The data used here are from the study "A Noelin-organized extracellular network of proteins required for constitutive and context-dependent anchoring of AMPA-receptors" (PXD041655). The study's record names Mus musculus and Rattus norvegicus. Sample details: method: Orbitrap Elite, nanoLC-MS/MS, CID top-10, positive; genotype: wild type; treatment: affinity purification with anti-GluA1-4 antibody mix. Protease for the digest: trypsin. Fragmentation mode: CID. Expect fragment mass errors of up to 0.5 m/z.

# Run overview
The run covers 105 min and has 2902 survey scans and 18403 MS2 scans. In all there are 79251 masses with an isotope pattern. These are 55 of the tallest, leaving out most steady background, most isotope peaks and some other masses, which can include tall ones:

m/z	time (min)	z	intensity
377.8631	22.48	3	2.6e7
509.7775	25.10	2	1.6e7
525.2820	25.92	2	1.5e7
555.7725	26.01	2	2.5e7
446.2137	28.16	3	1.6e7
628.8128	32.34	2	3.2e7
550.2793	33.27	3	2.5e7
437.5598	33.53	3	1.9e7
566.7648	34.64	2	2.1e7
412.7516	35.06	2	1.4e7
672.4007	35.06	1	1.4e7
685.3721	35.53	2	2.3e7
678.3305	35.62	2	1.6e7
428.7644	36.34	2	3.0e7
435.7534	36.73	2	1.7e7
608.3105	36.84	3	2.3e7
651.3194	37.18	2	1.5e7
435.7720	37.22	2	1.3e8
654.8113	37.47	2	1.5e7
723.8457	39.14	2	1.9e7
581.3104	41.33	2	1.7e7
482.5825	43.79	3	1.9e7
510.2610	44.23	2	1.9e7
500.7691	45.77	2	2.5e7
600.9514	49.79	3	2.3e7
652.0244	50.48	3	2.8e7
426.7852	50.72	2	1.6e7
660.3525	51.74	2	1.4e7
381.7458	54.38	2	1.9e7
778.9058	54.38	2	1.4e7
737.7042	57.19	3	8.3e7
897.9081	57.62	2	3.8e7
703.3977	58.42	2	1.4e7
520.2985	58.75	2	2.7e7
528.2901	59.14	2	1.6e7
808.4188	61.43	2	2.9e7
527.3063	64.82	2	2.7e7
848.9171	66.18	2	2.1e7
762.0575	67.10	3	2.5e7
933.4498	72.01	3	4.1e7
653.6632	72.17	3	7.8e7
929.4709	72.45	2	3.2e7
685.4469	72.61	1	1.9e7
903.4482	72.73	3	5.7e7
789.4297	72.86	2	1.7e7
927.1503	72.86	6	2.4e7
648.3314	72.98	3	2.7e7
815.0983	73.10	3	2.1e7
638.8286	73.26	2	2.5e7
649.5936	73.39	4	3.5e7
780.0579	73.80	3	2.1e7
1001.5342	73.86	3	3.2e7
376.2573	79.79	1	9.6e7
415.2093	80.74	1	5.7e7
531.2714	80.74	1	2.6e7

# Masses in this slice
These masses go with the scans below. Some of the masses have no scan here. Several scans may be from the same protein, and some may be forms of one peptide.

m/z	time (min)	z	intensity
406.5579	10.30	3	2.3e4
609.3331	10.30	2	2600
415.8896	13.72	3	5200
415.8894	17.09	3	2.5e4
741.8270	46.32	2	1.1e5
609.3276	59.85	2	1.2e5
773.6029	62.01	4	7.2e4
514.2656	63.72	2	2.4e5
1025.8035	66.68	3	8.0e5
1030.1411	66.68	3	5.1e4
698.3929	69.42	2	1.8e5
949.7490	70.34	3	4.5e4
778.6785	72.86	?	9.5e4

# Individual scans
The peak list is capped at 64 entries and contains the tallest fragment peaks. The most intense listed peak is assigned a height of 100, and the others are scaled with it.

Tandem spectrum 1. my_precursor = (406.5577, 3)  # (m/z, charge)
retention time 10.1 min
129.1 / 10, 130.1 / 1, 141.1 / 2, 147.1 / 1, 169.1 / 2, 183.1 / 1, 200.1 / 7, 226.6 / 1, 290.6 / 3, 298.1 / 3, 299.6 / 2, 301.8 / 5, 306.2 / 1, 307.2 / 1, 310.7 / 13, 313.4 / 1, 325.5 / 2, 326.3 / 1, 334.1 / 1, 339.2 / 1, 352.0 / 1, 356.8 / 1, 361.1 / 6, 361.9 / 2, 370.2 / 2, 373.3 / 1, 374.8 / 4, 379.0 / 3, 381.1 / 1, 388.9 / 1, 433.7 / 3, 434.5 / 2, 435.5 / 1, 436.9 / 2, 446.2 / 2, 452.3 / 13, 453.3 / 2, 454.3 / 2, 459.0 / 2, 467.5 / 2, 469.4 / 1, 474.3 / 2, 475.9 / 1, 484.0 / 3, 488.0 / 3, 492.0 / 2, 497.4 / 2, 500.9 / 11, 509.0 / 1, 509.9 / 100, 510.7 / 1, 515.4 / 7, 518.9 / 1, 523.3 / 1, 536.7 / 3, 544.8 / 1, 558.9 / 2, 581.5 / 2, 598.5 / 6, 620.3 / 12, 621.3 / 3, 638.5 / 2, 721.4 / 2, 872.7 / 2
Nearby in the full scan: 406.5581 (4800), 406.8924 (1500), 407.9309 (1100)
Sequences that fit:
#1 AKPAETPAPAHK | very high
Protein: Dihydrolipoyllysine-residue succinyltransferase component of 2-oxoglutarate dehydrogenase complex, mitochondrial (Dlst, Q9D2G2)
Peaks accounted for:
129.1 / 10 <y1-H2O+>, 130.1 / 1 <?>, 141.1 / 2 <?>, 147.1 / 1 <?>, 169.1 / 2 <?>, 183.1 / 1 <?>, 200.1 / 7 <b2+>, 226.6 / 1 <?>, 290.6 / 3 <?>, 298.1 / 3 <?>, 299.6 / 2 <b6++>, 301.8 / 5 <?>, 306.2 / 1 <?>, 307.2 / 1 <?>, 310.7 / 13 <y6++>, 313.4 / 1 <?>, 325.5 / 2 <?>, 326.3 / 1 <?>, 334.1 / 1 <?>, 339.2 / 1 <?>, 352.0 / 1 <?>, 356.8 / 1 <?>, 361.1 / 6 <y7++>, 361.9 / 2 <?>, 370.2 / 2 <?>, 373.3 / 1 <?>, 374.8 / 4 <b8-H2O++>, 379.0 / 3 <?>, 381.1 / 1 <?>, 388.9 / 1 <?>, 433.7 / 3 <?>, 434.5 / 2 <?>, 435.5 / 1 <?>, 436.9 / 2 <?>, 446.2 / 2 <?>, 452.3 / 13 <y4+>, 453.3 / 2 <y4+ isotope>, 454.3 / 2 <?>, 459.0 / 2 <?>, 467.5 / 2 <?>, 469.4 / 1 <?>, 474.3 / 2 <?>, 475.9 / 1 <?>, 484.0 / 3 <?>, 488.0 / 3 <?>, 492.0 / 2 <?>, 497.4 / 2 <?>, 500.9 / 11 <y10-H2O++>, 509.0 / 1 <?>, 509.9 / 100 <y10++>, 510.7 / 1 <?>, 515.4 / 7 <?>, 518.9 / 1 <?>, 523.3 / 1 <?>, 536.7 / 3 <?>, 544.8 / 1 <?>, 558.9 / 2 <?>, 581.5 / 2 <?>, 598.5 / 6 <b6+>, 620.3 / 12 <y6+>, 621.3 / 3 <y6+ isotope>, 638.5 / 2 <?>, 721.4 / 2 <?>, 872.7 / 2 <?>

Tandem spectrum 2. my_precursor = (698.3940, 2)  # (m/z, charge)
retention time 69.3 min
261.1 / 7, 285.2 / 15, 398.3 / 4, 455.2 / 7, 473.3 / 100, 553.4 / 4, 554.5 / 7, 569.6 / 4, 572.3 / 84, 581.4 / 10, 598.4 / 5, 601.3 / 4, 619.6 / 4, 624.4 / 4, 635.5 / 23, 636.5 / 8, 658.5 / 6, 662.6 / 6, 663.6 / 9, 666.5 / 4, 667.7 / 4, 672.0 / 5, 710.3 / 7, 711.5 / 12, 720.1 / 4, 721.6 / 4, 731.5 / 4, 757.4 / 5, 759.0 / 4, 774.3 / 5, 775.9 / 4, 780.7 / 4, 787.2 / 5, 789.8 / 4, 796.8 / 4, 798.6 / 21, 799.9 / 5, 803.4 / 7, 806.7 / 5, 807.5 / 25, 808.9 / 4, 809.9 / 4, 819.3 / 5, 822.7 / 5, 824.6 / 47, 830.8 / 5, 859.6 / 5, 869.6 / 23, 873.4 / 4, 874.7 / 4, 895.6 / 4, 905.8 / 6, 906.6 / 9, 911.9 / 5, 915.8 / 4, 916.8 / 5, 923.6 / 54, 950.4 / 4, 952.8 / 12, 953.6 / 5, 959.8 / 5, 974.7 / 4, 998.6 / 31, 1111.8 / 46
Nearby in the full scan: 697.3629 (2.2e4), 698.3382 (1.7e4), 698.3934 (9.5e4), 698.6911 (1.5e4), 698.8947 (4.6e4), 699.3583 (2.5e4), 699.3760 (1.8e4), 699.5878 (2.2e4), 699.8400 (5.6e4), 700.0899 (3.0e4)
Sequences that fit:
#1 NGIIEALLVPDGGK | very high
Protein: Dihydrolipoyllysine-residue succinyltransferase component of 2-oxoglutarate dehydrogenase complex, mitochondrial (Dlst, Q9D2G2)
Peaks accounted for:
261.1 / 7 <?>, 285.2 / 15 <b3+>, 398.3 / 4 <b4+>, 455.2 / 7 <y5-H2O+>, 473.3 / 100 <y5+>, 553.4 / 4 <?>, 554.5 / 7 <?>, 569.6 / 4 <?>, 572.3 / 84 <y6+>, 581.4 / 10 <b6-NH3+>, 598.4 / 5 <b6+>, 601.3 / 4 <?>, 619.6 / 4 <?>, 624.4 / 4 <?>, 635.5 / 23 <?>, 636.5 / 8 <?>, 658.5 / 6 <?>, 662.6 / 6 <?>, 663.6 / 9 <?>, 666.5 / 4 <?>, 667.7 / 4 <?>, 672.0 / 5 <?>, 710.3 / 7 <?>, 711.5 / 12 <b7+>, 720.1 / 4 <?>, 721.6 / 4 <?>, 731.5 / 4 <?>, 757.4 / 5 <?>, 759.0 / 4 <?>, 774.3 / 5 <?>, 775.9 / 4 <?>, 780.7 / 4 <?>, 787.2 / 5 <?>, 789.8 / 4 <?>, 796.8 / 4 <?>, 798.6 / 21 <y8+>, 799.9 / 5 <?>, 803.4 / 7 <?>, 806.7 / 5 <?>, 807.5 / 25 <b8-NH3+>, 808.9 / 4 <?>, 809.9 / 4 <?>, 819.3 / 5 <?>, 822.7 / 5 <?>, 824.6 / 47 <b8+>, 830.8 / 5 <?>, 859.6 / 5 <?>, 869.6 / 23 <y9+>, 873.4 / 4 <?>, 874.7 / 4 <?>, 895.6 / 4 <a9+>, 905.8 / 6 <?>, 906.6 / 9 <b9-NH3+>, 911.9 / 5 <?>, 915.8 / 4 <?>, 916.8 / 5 <?>, 923.6 / 54 <b9+>, 950.4 / 4 <?>, 952.8 / 12 <?>, 953.6 / 5 <?>, 959.8 / 5 <?>, 974.7 / 4 <?>, 998.6 / 31 <y10+>, 1111.8 / 46 <y11+>

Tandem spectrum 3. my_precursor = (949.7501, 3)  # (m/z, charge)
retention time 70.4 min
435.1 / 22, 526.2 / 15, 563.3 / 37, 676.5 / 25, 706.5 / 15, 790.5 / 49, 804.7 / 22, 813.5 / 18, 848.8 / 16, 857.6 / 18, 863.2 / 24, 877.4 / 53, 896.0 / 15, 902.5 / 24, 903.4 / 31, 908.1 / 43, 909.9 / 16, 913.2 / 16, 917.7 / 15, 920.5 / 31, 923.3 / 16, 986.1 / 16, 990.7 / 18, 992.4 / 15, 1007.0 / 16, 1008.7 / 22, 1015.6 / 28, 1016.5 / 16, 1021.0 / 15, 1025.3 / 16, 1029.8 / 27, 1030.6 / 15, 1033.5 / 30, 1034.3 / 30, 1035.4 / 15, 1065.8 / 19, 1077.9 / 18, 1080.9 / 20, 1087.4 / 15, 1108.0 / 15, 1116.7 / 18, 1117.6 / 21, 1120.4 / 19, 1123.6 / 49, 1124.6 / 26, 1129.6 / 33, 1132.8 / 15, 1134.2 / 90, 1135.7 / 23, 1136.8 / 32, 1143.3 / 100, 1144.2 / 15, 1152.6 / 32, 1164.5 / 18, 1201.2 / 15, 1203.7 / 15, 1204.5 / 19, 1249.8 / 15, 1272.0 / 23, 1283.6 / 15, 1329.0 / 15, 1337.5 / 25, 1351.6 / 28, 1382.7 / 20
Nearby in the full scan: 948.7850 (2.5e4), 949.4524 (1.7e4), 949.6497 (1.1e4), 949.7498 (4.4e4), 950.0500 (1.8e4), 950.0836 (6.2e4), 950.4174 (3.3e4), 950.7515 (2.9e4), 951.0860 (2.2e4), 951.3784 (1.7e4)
Sequences that fit:
#1 EAQNTC[Propionamide]AMLTTFNEVDMSNIQEMR | high
Protein: Dihydrolipoyllysine-residue succinyltransferase component of 2-oxoglutarate dehydrogenase complex, mitochondrial (Dlst, Q9D2G2)
Peaks accounted for:
435.1 / 22 <y3+>, 526.2 / 15 <b5-H2O+>, 563.3 / 37 <y4+>, 676.5 / 25 <y5+ or y11++>, 706.5 / 15 <?>, 790.5 / 49 <y6+>, 804.7 / 22 <?>, 813.5 / 18 <b14++>, 848.8 / 16 <?>, 857.6 / 18 <y14++>, 863.2 / 24 <b15++>, 877.4 / 53 <y7+>, 896.0 / 15 <?>, 902.5 / 24 <?>, 903.4 / 31 <b8-NH3+>, 908.1 / 43 <y15++>, 909.9 / 16 <?>, 913.2 / 16 <?>, 917.7 / 15 <?>, 920.5 / 31 <b16++ or b8+>, 923.3 / 16 <?>, 986.1 / 16 <b17++>, 990.7 / 18 <?>, 992.4 / 15 <?>, 1007.0 / 16 <?>, 1008.7 / 22 <y8+>, 1015.6 / 28 <?>, 1016.5 / 16 <?>, 1021.0 / 15 <?>, 1025.3 / 16 <?>, 1029.8 / 27 <b18++ or y17++>, 1030.6 / 15 <?>, 1033.5 / 30 <b9+>, 1034.3 / 30 <?>, 1035.4 / 15 <?>, 1065.8 / 19 <y18++>, 1077.9 / 18 <?>, 1080.9 / 20 <?>, 1087.4 / 15 <?>, 1108.0 / 15 <?>, 1116.7 / 18 <?>, 1117.6 / 21 <b10-NH3+>, 1120.4 / 19 <?>, 1123.6 / 49 <y9+>, 1124.6 / 26 <y9+ isotope>, 1129.6 / 33 <?>, 1132.8 / 15 <?>, 1134.2 / 90 <b20-H2O++>, 1135.7 / 23 <?>, 1136.8 / 32 <?>, 1143.3 / 100 <b20++>, 1144.2 / 15 <?>, 1152.6 / 32 <y19++>, 1164.5 / 18 <?>, 1201.2 / 15 <?>, 1203.7 / 15 <?>, 1204.5 / 19 <?>, 1249.8 / 15 <?>, 1272.0 / 23 <b22++>, 1283.6 / 15 <?>, 1329.0 / 15 <?>, 1337.5 / 25 <?>, 1351.6 / 28 <y11+>, 1382.7 / 20 <b12+>

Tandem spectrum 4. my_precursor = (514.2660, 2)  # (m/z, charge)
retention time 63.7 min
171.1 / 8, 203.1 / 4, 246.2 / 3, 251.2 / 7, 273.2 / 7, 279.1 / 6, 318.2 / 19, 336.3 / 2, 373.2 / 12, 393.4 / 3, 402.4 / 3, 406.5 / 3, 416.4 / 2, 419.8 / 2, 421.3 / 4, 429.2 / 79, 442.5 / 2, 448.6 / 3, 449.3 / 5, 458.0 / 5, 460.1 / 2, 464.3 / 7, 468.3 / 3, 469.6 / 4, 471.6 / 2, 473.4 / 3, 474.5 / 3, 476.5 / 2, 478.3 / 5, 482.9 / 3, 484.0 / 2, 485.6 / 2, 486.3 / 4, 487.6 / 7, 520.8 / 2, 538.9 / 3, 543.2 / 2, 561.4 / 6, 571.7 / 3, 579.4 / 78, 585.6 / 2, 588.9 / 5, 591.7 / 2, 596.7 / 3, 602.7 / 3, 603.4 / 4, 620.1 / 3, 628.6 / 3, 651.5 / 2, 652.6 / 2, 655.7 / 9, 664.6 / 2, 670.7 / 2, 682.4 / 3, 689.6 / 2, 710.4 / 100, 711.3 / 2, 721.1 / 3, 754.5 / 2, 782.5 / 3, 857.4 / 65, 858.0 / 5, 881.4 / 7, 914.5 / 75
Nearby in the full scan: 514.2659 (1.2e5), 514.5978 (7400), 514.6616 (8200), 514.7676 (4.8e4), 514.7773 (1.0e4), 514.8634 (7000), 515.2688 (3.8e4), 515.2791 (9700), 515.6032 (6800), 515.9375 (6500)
Sequences that fit:
#1 LGFMS[Formyl]AFVK | high
Protein: Dihydrolipoyllysine-residue succinyltransferase component of 2-oxoglutarate dehydrogenase complex, mitochondrial (Dlst, Q9D2G2)
Peaks accounted for:
171.1 / 8 <b2+>, 203.1 / 4 <?>, 246.2 / 3 <y2+>, 251.2 / 7 <?>, 273.2 / 7 <?>, 279.1 / 6 <?>, 318.2 / 19 <b3+>, 336.3 / 2 <?>, 373.2 / 12 <?>, 393.4 / 3 <y3+>, 402.4 / 3 <?>, 406.5 / 3 <?>, 416.4 / 2 <?>, 419.8 / 2 <?>, 421.3 / 4 <?>, 429.2 / 79 <y7++>, 442.5 / 2 <?>, 448.6 / 3 <?>, 449.3 / 5 <b4+>, 458.0 / 5 <?>, 460.1 / 2 <?>, 464.3 / 7 <y4+>, 468.3 / 3 <?>, 469.6 / 4 <?>, 471.6 / 2 <?>, 473.4 / 3 <?>, 474.5 / 3 <?>, 476.5 / 2 <?>, 478.3 / 5 <?>, 482.9 / 3 <?>, 484.0 / 2 <?>, 485.6 / 2 <?>, 486.3 / 4 <?>, 487.6 / 7 <?>, 520.8 / 2 <?>, 538.9 / 3 <?>, 543.2 / 2 <?>, 561.4 / 6 <y5-H2O+>, 571.7 / 3 <?>, 579.4 / 78 <y5+>, 585.6 / 2 <?>, 588.9 / 5 <?>, 591.7 / 2 <?>, 596.7 / 3 <?>, 602.7 / 3 <?>, 603.4 / 4 <?>, 620.1 / 3 <?>, 628.6 / 3 <?>, 651.5 / 2 <?>, 652.6 / 2 <?>, 655.7 / 9 <?>, 664.6 / 2 <?>, 670.7 / 2 <?>, 682.4 / 3 <?>, 689.6 / 2 <?>, 710.4 / 100 <y6+>, 711.3 / 2 <y6+ isotope>, 721.1 / 3 <?>, 754.5 / 2 <?>, 782.5 / 3 <b7+>, 857.4 / 65 <y7+>, 858.0 / 5 <?>, 881.4 / 7 <b8+>, 914.5 / 75 <y8+>

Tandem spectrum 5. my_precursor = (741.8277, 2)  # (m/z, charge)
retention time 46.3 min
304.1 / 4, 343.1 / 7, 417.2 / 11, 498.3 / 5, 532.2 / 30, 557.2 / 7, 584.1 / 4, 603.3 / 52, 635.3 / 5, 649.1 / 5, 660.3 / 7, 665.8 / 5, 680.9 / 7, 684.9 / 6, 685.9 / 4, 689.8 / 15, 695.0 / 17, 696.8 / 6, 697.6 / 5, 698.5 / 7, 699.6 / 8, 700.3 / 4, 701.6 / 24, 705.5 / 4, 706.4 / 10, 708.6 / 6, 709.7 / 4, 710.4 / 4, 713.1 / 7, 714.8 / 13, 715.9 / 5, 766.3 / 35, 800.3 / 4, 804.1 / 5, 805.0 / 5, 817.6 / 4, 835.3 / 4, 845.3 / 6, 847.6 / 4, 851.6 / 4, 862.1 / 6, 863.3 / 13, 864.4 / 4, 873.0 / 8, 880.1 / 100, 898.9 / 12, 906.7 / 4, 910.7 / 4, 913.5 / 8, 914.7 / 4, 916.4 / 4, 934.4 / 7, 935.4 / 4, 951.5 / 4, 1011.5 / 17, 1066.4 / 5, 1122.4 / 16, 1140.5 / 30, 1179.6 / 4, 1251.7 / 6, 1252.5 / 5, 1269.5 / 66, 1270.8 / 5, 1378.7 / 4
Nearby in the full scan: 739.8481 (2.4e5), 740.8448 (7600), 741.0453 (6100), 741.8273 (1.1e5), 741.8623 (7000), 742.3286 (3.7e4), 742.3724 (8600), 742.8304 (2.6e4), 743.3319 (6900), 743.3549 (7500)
Sequences that fit:
#1 NVET[Formyl]MNYADIER | high
Protein: Dihydrolipoyllysine-residue succinyltransferase component of 2-oxoglutarate dehydrogenase complex, mitochondrial (Dlst, Q9D2G2)
Peaks accounted for:
304.1 / 4 <y2+>, 343.1 / 7 <b3+>, 417.2 / 11 <y3+>, 498.3 / 5 <?>, 532.2 / 30 <y4+>, 557.2 / 7 <?>, 584.1 / 4 <?>, 603.3 / 52 <y5+>, 635.3 / 5 <y10++>, 649.1 / 5 <?>, 660.3 / 7 <?>, 665.8 / 5 <?>, 680.9 / 7 <?>, 684.9 / 6 <y11++>, 685.9 / 4 <?>, 689.8 / 15 <?>, 695.0 / 17 <?>, 696.8 / 6 <?>, 697.6 / 5 <?>, 698.5 / 7 <?>, 699.6 / 8 <?>, 700.3 / 4 <?>, 701.6 / 24 <?>, 705.5 / 4 <?>, 706.4 / 10 <?>, 708.6 / 6 <?>, 709.7 / 4 <?>, 710.4 / 4 <?>, 713.1 / 7 <?>, 714.8 / 13 <?>, 715.9 / 5 <?>, 766.3 / 35 <y6+>, 800.3 / 4 <?>, 804.1 / 5 <?>, 805.0 / 5 <?>, 817.6 / 4 <?>, 835.3 / 4 <?>, 845.3 / 6 <?>, 847.6 / 4 <?>, 851.6 / 4 <?>, 862.1 / 6 <?>, 863.3 / 13 <b7-NH3+ or y7-NH3+>, 864.4 / 4 <?>, 873.0 / 8 <?>, 880.1 / 100 <b7+>, 898.9 / 12 <?>, 906.7 / 4 <?>, 910.7 / 4 <?>, 913.5 / 8 <?>, 914.7 / 4 <?>, 916.4 / 4 <?>, 934.4 / 7 <b8-NH3+>, 935.4 / 4 <b8-NH3+ isotope>, 951.5 / 4 <b8+>, 1011.5 / 17 <y8+>, 1066.4 / 5 <b9+>, 1122.4 / 16 <y9-H2O+>, 1140.5 / 30 <y9+>, 1179.6 / 4 <?>, 1251.7 / 6 <?>, 1252.5 / 5 <?>, 1269.5 / 66 <y10+>, 1270.8 / 5 <?>, 1378.7 / 4 <?>

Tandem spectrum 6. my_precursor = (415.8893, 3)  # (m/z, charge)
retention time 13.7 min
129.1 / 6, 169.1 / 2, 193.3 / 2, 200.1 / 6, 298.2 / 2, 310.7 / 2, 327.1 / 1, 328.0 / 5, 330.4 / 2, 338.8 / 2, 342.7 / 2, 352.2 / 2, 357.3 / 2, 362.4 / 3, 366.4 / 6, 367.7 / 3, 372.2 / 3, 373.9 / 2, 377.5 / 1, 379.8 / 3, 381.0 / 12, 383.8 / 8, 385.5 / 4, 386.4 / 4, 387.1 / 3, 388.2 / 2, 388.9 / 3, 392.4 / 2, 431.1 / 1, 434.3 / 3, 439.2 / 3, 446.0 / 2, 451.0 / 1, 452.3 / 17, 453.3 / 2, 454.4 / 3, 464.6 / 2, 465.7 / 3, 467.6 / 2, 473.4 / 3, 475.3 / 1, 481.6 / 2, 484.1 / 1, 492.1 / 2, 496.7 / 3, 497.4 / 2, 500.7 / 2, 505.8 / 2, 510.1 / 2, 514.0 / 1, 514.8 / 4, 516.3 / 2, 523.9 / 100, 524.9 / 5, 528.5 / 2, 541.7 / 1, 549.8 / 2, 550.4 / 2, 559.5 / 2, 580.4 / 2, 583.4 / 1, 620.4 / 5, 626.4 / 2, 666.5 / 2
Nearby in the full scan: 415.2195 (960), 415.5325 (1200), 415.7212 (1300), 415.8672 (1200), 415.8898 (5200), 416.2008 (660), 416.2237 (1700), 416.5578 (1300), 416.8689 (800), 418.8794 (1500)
Relative to scan 1, this peptide measures about 27.99 Da heavier. Shared peaks include scan 1's b2+, y4+, y6+ and y6++. Moved by the same mass, divided by the ion's charge: that scan's y10++ to 523.9.
Sequences that fit:
#1 AKPAET[Formyl]PAPAHK | high
Protein: Dihydrolipoyllysine-residue succinyltransferase component of 2-oxoglutarate dehydrogenase complex, mitochondrial (Dlst, Q9D2G2)
Peaks accounted for:
129.1 / 6 <?>, 169.1 / 2 <?>, 193.3 / 2 <?>, 200.1 / 6 <b2+>, 298.2 / 2 <?>, 310.7 / 2 <y6++>, 327.1 / 1 <?>, 328.0 / 5 <?>, 330.4 / 2 <?>, 338.8 / 2 <?>, 342.7 / 2 <?>, 352.2 / 2 <?>, 357.3 / 2 <?>, 362.4 / 3 <?>, 366.4 / 6 <?>, 367.7 / 3 <?>, 372.2 / 3 <?>, 373.9 / 2 <?>, 377.5 / 1 <?>, 379.8 / 3 <?>, 381.0 / 12 <?>, 383.8 / 8 <?>, 385.5 / 4 <?>, 386.4 / 4 <?>, 387.1 / 3 <?>, 388.2 / 2 <?>, 388.9 / 3 <?>, 392.4 / 2 <?>, 431.1 / 1 <?>, 434.3 / 3 <?>, 439.2 / 3 <?>, 446.0 / 2 <?>, 451.0 / 1 <?>, 452.3 / 17 <y4+>, 453.3 / 2 <y4+ isotope>, 454.4 / 3 <?>, 464.6 / 2 <?>, 465.7 / 3 <?>, 467.6 / 2 <?>, 473.4 / 3 <?>, 475.3 / 1 <?>, 481.6 / 2 <?>, 484.1 / 1 <?>, 492.1 / 2 <?>, 496.7 / 3 <?>, 497.4 / 2 <b5+>, 500.7 / 2 <?>, 505.8 / 2 <?>, 510.1 / 2 <?>, 514.0 / 1 <?>, 514.8 / 4 <?>, 516.3 / 2 <?>, 523.9 / 100 <y10++>, 524.9 / 5 <?>, 528.5 / 2 <?>, 541.7 / 1 <?>, 549.8 / 2 <?>, 550.4 / 2 <?>, 559.5 / 2 <?>, 580.4 / 2 <?>, 583.4 / 1 <?>, 620.4 / 5 <y6+>, 626.4 / 2 <?>, 666.5 / 2 <?>

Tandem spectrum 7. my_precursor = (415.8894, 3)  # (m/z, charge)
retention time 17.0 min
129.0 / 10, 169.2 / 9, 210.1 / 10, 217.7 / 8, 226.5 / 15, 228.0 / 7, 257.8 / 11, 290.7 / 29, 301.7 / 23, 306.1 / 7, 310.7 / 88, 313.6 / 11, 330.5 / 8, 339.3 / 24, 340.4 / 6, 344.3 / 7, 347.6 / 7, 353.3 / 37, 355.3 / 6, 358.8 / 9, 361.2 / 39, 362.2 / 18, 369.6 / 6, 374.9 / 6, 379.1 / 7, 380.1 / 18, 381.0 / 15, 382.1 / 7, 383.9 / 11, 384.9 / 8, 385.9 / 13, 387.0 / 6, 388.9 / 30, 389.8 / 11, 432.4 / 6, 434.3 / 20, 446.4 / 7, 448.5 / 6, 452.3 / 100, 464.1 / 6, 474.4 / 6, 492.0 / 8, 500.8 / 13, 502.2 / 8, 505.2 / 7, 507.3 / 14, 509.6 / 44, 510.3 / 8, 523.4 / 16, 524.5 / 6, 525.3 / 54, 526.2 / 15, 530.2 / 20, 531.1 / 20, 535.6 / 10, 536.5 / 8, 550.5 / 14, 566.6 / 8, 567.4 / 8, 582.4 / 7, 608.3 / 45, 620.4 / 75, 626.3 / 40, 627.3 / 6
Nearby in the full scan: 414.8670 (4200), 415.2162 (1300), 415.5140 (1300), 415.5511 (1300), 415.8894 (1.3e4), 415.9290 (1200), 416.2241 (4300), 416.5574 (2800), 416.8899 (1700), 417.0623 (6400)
The same precursor as scan 6, but 3 min later. A modification may sit on another residue here, which would move the fragments between the two sites. Shared peaks include scan 6's y4+, y6+ and y6++.
Sequences that fit:
#1 [Formyl]-AKPAETPAPAHK | moderate
#2 AK[Formyl]PAETPAPAHK | very low
The site of the modification is ambiguous.
Protein: Dihydrolipoyllysine-residue succinyltransferase component of 2-oxoglutarate dehydrogenase complex, mitochondrial (Dlst, Q9D2G2)
Peaks accounted for (top candidate):
129.0 / 10 <?>, 169.2 / 9 <?>, 210.1 / 10 <b2-H2O+>, 217.7 / 8 <?>, 226.5 / 15 <?>, 228.0 / 7 <?>, 257.8 / 11 <?>, 290.7 / 29 <?>, 301.7 / 23 <?>, 306.1 / 7 <?>, 310.7 / 88 <y6++>, 313.6 / 11 <b6++>, 330.5 / 8 <?>, 339.3 / 24 <?>, 340.4 / 6 <?>, 344.3 / 7 <?>, 347.6 / 7 <?>, 353.3 / 37 <b7-H2O++>, 355.3 / 6 <y3+>, 358.8 / 9 <?>, 361.2 / 39 <y7++>, 362.2 / 18 <?>, 369.6 / 6 <?>, 374.9 / 6 <?>, 379.1 / 7 <?>, 380.1 / 18 <?>, 381.0 / 15 <?>, 382.1 / 7 <?>, 383.9 / 11 <?>, 384.9 / 8 <?>, 385.9 / 13 <?>, 387.0 / 6 <?>, 388.9 / 30 <?>, 389.8 / 11 <?>, 432.4 / 6 <?>, 434.3 / 20 <y4-H2O+>, 446.4 / 7 <b9++>, 448.5 / 6 <?>, 452.3 / 100 <y4+>, 464.1 / 6 <?>, 474.4 / 6 <?>, 492.0 / 8 <?>, 500.8 / 13 <?>, 502.2 / 8 <?>, 505.2 / 7 <?>, 507.3 / 14 <b5-H2O+>, 509.6 / 44 <y10++>, 510.3 / 8 <?>, 523.4 / 16 <y5+>, 524.5 / 6 <y5+ isotope>, 525.3 / 54 <b5+>, 526.2 / 15 <b5+ isotope>, 530.2 / 20 <?>, 531.1 / 20 <?>, 535.6 / 10 <?>, 536.5 / 8 <?>, 550.5 / 14 <b11++>, 566.6 / 8 <?>, 567.4 / 8 <?>, 582.4 / 7 <?>, 608.3 / 45 <b6-H2O+>, 620.4 / 75 <y6+>, 626.3 / 40 <b6+>, 627.3 / 6 <b6+ isotope>

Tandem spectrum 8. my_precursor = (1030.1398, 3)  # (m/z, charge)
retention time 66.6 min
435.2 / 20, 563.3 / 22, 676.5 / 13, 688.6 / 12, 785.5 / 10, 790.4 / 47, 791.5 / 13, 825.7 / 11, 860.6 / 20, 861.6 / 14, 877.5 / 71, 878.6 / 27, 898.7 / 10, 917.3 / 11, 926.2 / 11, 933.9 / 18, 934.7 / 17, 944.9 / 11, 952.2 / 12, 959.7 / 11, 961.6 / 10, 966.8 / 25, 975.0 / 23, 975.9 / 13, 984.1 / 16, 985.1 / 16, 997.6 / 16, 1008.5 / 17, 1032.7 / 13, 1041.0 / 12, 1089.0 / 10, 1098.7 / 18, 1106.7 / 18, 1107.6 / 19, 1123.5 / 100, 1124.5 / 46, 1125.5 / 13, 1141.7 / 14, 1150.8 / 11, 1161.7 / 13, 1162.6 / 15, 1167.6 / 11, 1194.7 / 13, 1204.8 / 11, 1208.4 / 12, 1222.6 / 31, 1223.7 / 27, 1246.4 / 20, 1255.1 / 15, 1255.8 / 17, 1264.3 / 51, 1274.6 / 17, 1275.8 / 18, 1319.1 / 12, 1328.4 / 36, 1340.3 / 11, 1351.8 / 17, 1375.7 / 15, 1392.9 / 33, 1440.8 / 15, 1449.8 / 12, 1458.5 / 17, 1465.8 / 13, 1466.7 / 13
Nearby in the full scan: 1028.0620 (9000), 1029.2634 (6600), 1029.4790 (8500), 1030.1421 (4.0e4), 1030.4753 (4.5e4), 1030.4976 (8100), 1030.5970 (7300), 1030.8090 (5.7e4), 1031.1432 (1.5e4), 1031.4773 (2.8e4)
Relative to scan 3, the neutral mass is about 241.17 Da heavier. Shared peaks include that scan's y3+, y4+, y6+, y7+, y8+, y9+ and y11+. Moved by the same mass, divided by the ion's charge: that scan's b9+ to 1274.6 (b11+ here), b14++ to 933.9 (b16++ here), b17++ to 1106.7 (b19++ here).
Sequences that fit:
#1 LKEAQNTC[Propionamide]AMLTTFNEVDMSNIQEMR | moderate
Protein: Dihydrolipoyllysine-residue succinyltransferase component of 2-oxoglutarate dehydrogenase complex, mitochondrial (Dlst, Q9D2G2), if the peptide is right
Peaks accounted for:
435.2 / 20 <y3+>, 563.3 / 22 <y4+>, 676.5 / 13 <y5+ or y11++>, 688.6 / 12 <b12++>, 785.5 / 10 <b7+>, 790.4 / 47 <y6+>, 791.5 / 13 <y6+ isotope>, 825.7 / 11 <?>, 860.6 / 20 <?>, 861.6 / 14 <?>, 877.5 / 71 <y7+>, 878.6 / 27 <y7+ isotope>, 898.7 / 10 <?>, 917.3 / 11 <?>, 926.2 / 11 <?>, 933.9 / 18 <b16++>, 934.7 / 17 <?>, 944.9 / 11 <?>, 952.2 / 12 <?>, 959.7 / 11 <?>, 961.6 / 10 <?>, 966.8 / 25 <?>, 975.0 / 23 <?>, 975.9 / 13 <?>, 984.1 / 16 <?>, 985.1 / 16 <?>, 997.6 / 16 <?>, 1008.5 / 17 <y8+>, 1032.7 / 13 <?>, 1041.0 / 12 <b18++>, 1089.0 / 10 <?>, 1098.7 / 18 <?>, 1106.7 / 18 <b19++>, 1107.6 / 19 <?>, 1123.5 / 100 <y9+>, 1124.5 / 46 <y9+ isotope>, 1125.5 / 13 <?>, 1141.7 / 14 <?>, 1150.8 / 11 <?>, 1161.7 / 13 <b10+>, 1162.6 / 15 <?>, 1167.6 / 11 <?>, 1194.7 / 13 <?>, 1204.8 / 11 <?>, 1208.4 / 12 <?>, 1222.6 / 31 <y10+>, 1223.7 / 27 <y10+ isotope>, 1246.4 / 20 <?>, 1255.1 / 15 <?>, 1255.8 / 17 <?>, 1264.3 / 51 <?>, 1274.6 / 17 <b11+>, 1275.8 / 18 <?>, 1319.1 / 12 <?>, 1328.4 / 36 <?>, 1340.3 / 11 <?>, 1351.8 / 17 <y11+>, 1375.7 / 15 <b12+>, 1392.9 / 33 <?>, 1440.8 / 15 <?>, 1449.8 / 12 <?>, 1458.5 / 17 <?>, 1465.8 / 13 <y12+>, 1466.7 / 13 <y12+ isotope>

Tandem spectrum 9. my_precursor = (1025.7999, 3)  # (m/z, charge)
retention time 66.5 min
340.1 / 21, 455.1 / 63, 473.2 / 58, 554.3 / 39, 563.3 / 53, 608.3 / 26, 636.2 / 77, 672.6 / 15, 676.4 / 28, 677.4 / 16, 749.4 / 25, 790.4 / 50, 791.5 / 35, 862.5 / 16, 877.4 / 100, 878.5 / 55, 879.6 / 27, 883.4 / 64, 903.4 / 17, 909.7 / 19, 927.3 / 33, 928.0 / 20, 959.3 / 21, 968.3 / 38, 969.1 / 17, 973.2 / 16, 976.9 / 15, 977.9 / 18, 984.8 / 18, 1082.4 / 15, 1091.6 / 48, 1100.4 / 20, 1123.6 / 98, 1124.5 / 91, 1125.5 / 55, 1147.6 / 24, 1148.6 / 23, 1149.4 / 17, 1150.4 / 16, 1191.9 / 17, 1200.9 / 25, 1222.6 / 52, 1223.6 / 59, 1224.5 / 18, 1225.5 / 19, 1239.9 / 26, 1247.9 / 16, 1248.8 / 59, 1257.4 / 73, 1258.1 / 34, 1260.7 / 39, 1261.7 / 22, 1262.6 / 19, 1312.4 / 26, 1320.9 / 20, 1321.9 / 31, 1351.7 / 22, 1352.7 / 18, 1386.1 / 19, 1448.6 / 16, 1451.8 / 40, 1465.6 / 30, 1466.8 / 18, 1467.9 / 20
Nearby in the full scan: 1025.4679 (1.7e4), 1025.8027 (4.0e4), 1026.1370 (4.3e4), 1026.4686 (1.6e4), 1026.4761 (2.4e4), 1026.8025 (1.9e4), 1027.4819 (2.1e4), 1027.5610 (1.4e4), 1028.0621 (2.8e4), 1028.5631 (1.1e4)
Sequences that fit:
#1 LKEAQN[Deamidated]TC[Carbamidomethyl]AMLTTFNEVDMSNIQEMR | low
#2 LKEAQNTC[Carbamidomethyl]AMLTTFN[Deamidated]EVDMSNIQEMR | very low
#3 LKEAQ[Deamidated]NTC[Carbamidomethyl]AMLTTFNEVDMSNIQEMR | very low
#4 LKEAQNTC[Carbamidomethyl]AMLTTFNEVDMSN[Deamidated]IQEMR | very low
The site of the modification is ambiguous.
Protein: Dihydrolipoyllysine-residue succinyltransferase component of 2-oxoglutarate dehydrogenase complex, mitochondrial (Dlst, Q9D2G2)
Peaks accounted for (top candidate):
340.1 / 21 <?>, 455.1 / 63 <?>, 473.2 / 58 <?>, 554.3 / 39 <?>, 563.3 / 53 <y4+>, 608.3 / 26 <?>, 636.2 / 77 <?>, 672.6 / 15 <?>, 676.4 / 28 <y5+>, 677.4 / 16 <y5+ isotope>, 749.4 / 25 <?>, 790.4 / 50 <y6+>, 791.5 / 35 <?>, 862.5 / 16 <?>, 877.4 / 100 <y7+>, 878.5 / 55 <y7+ isotope>, 879.6 / 27 <?>, 883.4 / 64 <?>, 903.4 / 17 <?>, 909.7 / 19 <?>, 927.3 / 33 <b16++>, 928.0 / 20 <?>, 959.3 / 21 <?>, 968.3 / 38 <?>, 969.1 / 17 <?>, 973.2 / 16 <?>, 976.9 / 15 <b17++>, 977.9 / 18 <?>, 984.8 / 18 <?>, 1082.4 / 15 <?>, 1091.6 / 48 <?>, 1100.4 / 20 <b19++>, 1123.6 / 98 <y9+>, 1124.5 / 91 <?>, 1125.5 / 55 <?>, 1147.6 / 24 <?>, 1148.6 / 23 <?>, 1149.4 / 17 <?>, 1150.4 / 16 <?>, 1191.9 / 17 <?>, 1200.9 / 25 <b21++>, 1222.6 / 52 <y10+>, 1223.6 / 59 <?>, 1224.5 / 18 <?>, 1225.5 / 19 <?>, 1239.9 / 26 <?>, 1247.9 / 16 <?>, 1248.8 / 59 <?>, 1257.4 / 73 <b22++>, 1258.1 / 34 <?>, 1260.7 / 39 <?>, 1261.7 / 22 <?>, 1262.6 / 19 <?>, 1312.4 / 26 <?>, 1320.9 / 20 <?>, 1321.9 / 31 <?>, 1351.7 / 22 <y11+>, 1352.7 / 18 <y11+ isotope>, 1386.1 / 19 <b24++>, 1448.6 / 16 <y12-NH3+>, 1451.8 / 40 <?>, 1465.6 / 30 <y12+>, 1466.8 / 18 <y12+ isotope>, 1467.9 / 20 <?>

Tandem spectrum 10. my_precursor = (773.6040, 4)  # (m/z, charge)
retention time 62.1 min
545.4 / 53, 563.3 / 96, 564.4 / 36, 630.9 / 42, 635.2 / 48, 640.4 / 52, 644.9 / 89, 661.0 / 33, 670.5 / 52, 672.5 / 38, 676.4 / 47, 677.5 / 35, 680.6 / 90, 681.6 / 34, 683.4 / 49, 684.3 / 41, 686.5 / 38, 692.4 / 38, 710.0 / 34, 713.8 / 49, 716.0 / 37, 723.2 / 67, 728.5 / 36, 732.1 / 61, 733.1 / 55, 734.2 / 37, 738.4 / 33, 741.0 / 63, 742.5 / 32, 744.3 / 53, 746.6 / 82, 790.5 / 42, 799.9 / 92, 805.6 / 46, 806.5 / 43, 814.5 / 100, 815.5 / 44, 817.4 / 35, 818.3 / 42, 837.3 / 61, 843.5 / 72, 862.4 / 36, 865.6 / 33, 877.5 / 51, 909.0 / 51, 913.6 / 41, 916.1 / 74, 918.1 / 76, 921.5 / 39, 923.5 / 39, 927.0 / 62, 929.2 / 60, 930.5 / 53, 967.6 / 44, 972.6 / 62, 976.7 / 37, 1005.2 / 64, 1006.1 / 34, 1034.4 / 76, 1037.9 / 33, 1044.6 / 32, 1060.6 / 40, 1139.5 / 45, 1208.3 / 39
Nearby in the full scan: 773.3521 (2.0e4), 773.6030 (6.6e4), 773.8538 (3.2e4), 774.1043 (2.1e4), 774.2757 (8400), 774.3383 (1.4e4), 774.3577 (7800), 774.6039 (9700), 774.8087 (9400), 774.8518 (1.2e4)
Sequences that fit:
#1 LKEAQNTC[Carbamidomethyl]AMLTTFNEVDM[Oxidation]SNIQEMR with an M+1 precursor | very high
Protein: Dihydrolipoyllysine-residue succinyltransferase component of 2-oxoglutarate dehydrogenase complex, mitochondrial (Dlst, Q9D2G2)
Peaks accounted for:
545.4 / 53 <?>, 563.3 / 96 <y4+>, 564.4 / 36 <y4+ isotope>, 630.9 / 42 <?>, 635.2 / 48 <?>, 640.4 / 52 <?>, 644.9 / 89 <?>, 661.0 / 33 <?>, 670.5 / 52 <?>, 672.5 / 38 <?>, 676.4 / 47 <y5+>, 677.5 / 35 <?>, 680.6 / 90 <?>, 681.6 / 34 <?>, 683.4 / 49 <?>, 684.3 / 41 <?>, 686.5 / 38 <?>, 692.4 / 38 <?>, 710.0 / 34 <?>, 713.8 / 49 <?>, 716.0 / 37 <?>, 723.2 / 67 <?>, 728.5 / 36 <?>, 732.1 / 61 <b13++>, 733.1 / 55 <?>, 734.2 / 37 <?>, 738.4 / 33 <?>, 741.0 / 63 <?>, 742.5 / 32 <?>, 744.3 / 53 <?>, 746.6 / 82 <?>, 790.5 / 42 <y6+>, 799.9 / 92 <?>, 805.6 / 46 <b14++>, 806.5 / 43 <?>, 814.5 / 100 <?>, 815.5 / 44 <?>, 817.4 / 35 <?>, 818.3 / 42 <?>, 837.3 / 61 <?>, 843.5 / 72 <?>, 862.4 / 36 <b15++>, 865.6 / 33 <y14++>, 877.5 / 51 <y7+>, 909.0 / 51 <?>, 913.6 / 41 <?>, 916.1 / 74 <y15++>, 918.1 / 76 <?>, 921.5 / 39 <?>, 923.5 / 39 <?>, 927.0 / 62 <b16++>, 929.2 / 60 <?>, 930.5 / 53 <?>, 967.6 / 44 <?>, 972.6 / 62 <y16++>, 976.7 / 37 <b17++>, 1005.2 / 64 <?>, 1006.1 / 34 <?>, 1034.4 / 76 <?>, 1037.9 / 33 <y17++>, 1044.6 / 32 <?>, 1060.6 / 40 <?>, 1139.5 / 45 <y9+>, 1208.3 / 39 <b21++>

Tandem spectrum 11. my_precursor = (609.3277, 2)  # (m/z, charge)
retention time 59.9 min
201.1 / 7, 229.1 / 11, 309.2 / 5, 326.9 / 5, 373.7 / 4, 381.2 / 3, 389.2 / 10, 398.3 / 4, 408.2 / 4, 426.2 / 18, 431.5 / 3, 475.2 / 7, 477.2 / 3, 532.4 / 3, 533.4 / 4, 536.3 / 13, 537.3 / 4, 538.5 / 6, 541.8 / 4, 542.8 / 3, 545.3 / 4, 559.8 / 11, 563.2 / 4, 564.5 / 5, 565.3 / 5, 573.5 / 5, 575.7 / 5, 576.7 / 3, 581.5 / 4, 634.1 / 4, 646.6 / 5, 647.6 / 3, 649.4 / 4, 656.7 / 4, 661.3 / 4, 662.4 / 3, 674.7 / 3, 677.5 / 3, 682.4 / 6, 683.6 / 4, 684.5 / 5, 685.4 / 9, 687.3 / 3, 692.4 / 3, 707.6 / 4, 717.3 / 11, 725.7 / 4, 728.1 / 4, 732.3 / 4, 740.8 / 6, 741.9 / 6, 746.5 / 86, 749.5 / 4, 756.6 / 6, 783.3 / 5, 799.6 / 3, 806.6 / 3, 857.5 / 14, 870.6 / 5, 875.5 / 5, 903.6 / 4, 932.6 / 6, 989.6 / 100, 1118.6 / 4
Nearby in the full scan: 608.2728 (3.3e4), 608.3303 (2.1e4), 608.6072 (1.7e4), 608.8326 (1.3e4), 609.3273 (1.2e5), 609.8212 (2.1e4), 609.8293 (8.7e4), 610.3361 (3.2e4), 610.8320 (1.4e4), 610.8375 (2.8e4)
Sequences that fit:
#1 VEGGT[Formyl]PLFTLR | high
Protein: Dihydrolipoyllysine-residue succinyltransferase component of 2-oxoglutarate dehydrogenase complex, mitochondrial (Dlst, Q9D2G2)
Peaks accounted for:
201.1 / 7 <a2+>, 229.1 / 11 <b2+>, 309.2 / 5 <?>, 326.9 / 5 <?>, 373.7 / 4 <y6++>, 381.2 / 3 <?>, 389.2 / 10 <y3+>, 398.3 / 4 <?>, 408.2 / 4 <?>, 426.2 / 18 <?>, 431.5 / 3 <?>, 475.2 / 7 <?>, 477.2 / 3 <?>, 532.4 / 3 <?>, 533.4 / 4 <?>, 536.3 / 13 <y4+>, 537.3 / 4 <y4+ isotope>, 538.5 / 6 <?>, 541.8 / 4 <?>, 542.8 / 3 <?>, 545.3 / 4 <?>, 559.8 / 11 <y10++>, 563.2 / 4 <?>, 564.5 / 5 <?>, 565.3 / 5 <?>, 573.5 / 5 <?>, 575.7 / 5 <?>, 576.7 / 3 <?>, 581.5 / 4 <?>, 634.1 / 4 <?>, 646.6 / 5 <?>, 647.6 / 3 <?>, 649.4 / 4 <y5+>, 656.7 / 4 <?>, 661.3 / 4 <?>, 662.4 / 3 <?>, 674.7 / 3 <?>, 677.5 / 3 <?>, 682.4 / 6 <b7+>, 683.6 / 4 <?>, 684.5 / 5 <?>, 685.4 / 9 <?>, 687.3 / 3 <?>, 692.4 / 3 <?>, 707.6 / 4 <?>, 717.3 / 11 <?>, 725.7 / 4 <?>, 728.1 / 4 <?>, 732.3 / 4 <?>, 740.8 / 6 <?>, 741.9 / 6 <?>, 746.5 / 86 <y6+>, 749.5 / 4 <?>, 756.6 / 6 <?>, 783.3 / 5 <?>, 799.6 / 3 <?>, 806.6 / 3 <?>, 857.5 / 14 <y7-H2O+>, 870.6 / 5 <?>, 875.5 / 5 <y7+>, 903.6 / 4 <?>, 932.6 / 6 <y8+>, 989.6 / 100 <y9+>, 1118.6 / 4 <y10+>

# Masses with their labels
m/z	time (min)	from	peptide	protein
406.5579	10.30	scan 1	AKPAETPAPAHK	Dlst
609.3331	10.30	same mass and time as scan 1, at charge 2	AKPAETPAPAHK	Dlst
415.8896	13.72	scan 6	AKPAET[Formyl]PAPAHK	Dlst
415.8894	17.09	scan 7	[Formyl]-AKPAETPAPAHK (site uncertain)	Dlst
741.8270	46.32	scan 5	NVET[Formyl]MNYADIER	Dlst
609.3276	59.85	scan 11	VEGGT[Formyl]PLFTLR	Dlst
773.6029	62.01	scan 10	LKEAQNTC[Carbamidomethyl]AMLTTFNEVDM[Oxidation]SNIQEMR with an M+1 precursor	Dlst
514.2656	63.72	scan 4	LGFMS[Formyl]AFVK	Dlst
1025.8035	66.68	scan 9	LKEAQN[Deamidated]TC[Carbamidomethyl]AMLTTFNEVDMSNIQEMR (site uncertain)	Dlst
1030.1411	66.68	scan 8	LKEAQNTC[Propionamide]AMLTTFNEVDMSNIQEMR (uncertain)	Dlst, if the peptide is right
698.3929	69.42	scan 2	NGIIEALLVPDGGK	Dlst
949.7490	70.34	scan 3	EAQNTC[Propionamide]AMLTTFNEVDMSNIQEMR	Dlst
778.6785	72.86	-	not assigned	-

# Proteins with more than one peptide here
- Scans 1, 2, 3, 4, 5, 6, 7, 9, 10 and 11: 7 peptides of Dihydrolipoyllysine-residue succinyltransferase component of 2-oxoglutarate dehydrogenase complex, mitochondrial (Dlst, Q9D2G2). These scans cover residues 121-145, 154-165, 239-264, 279-287 and 335-346 of its 454 residues. Scan 8 may belong here too.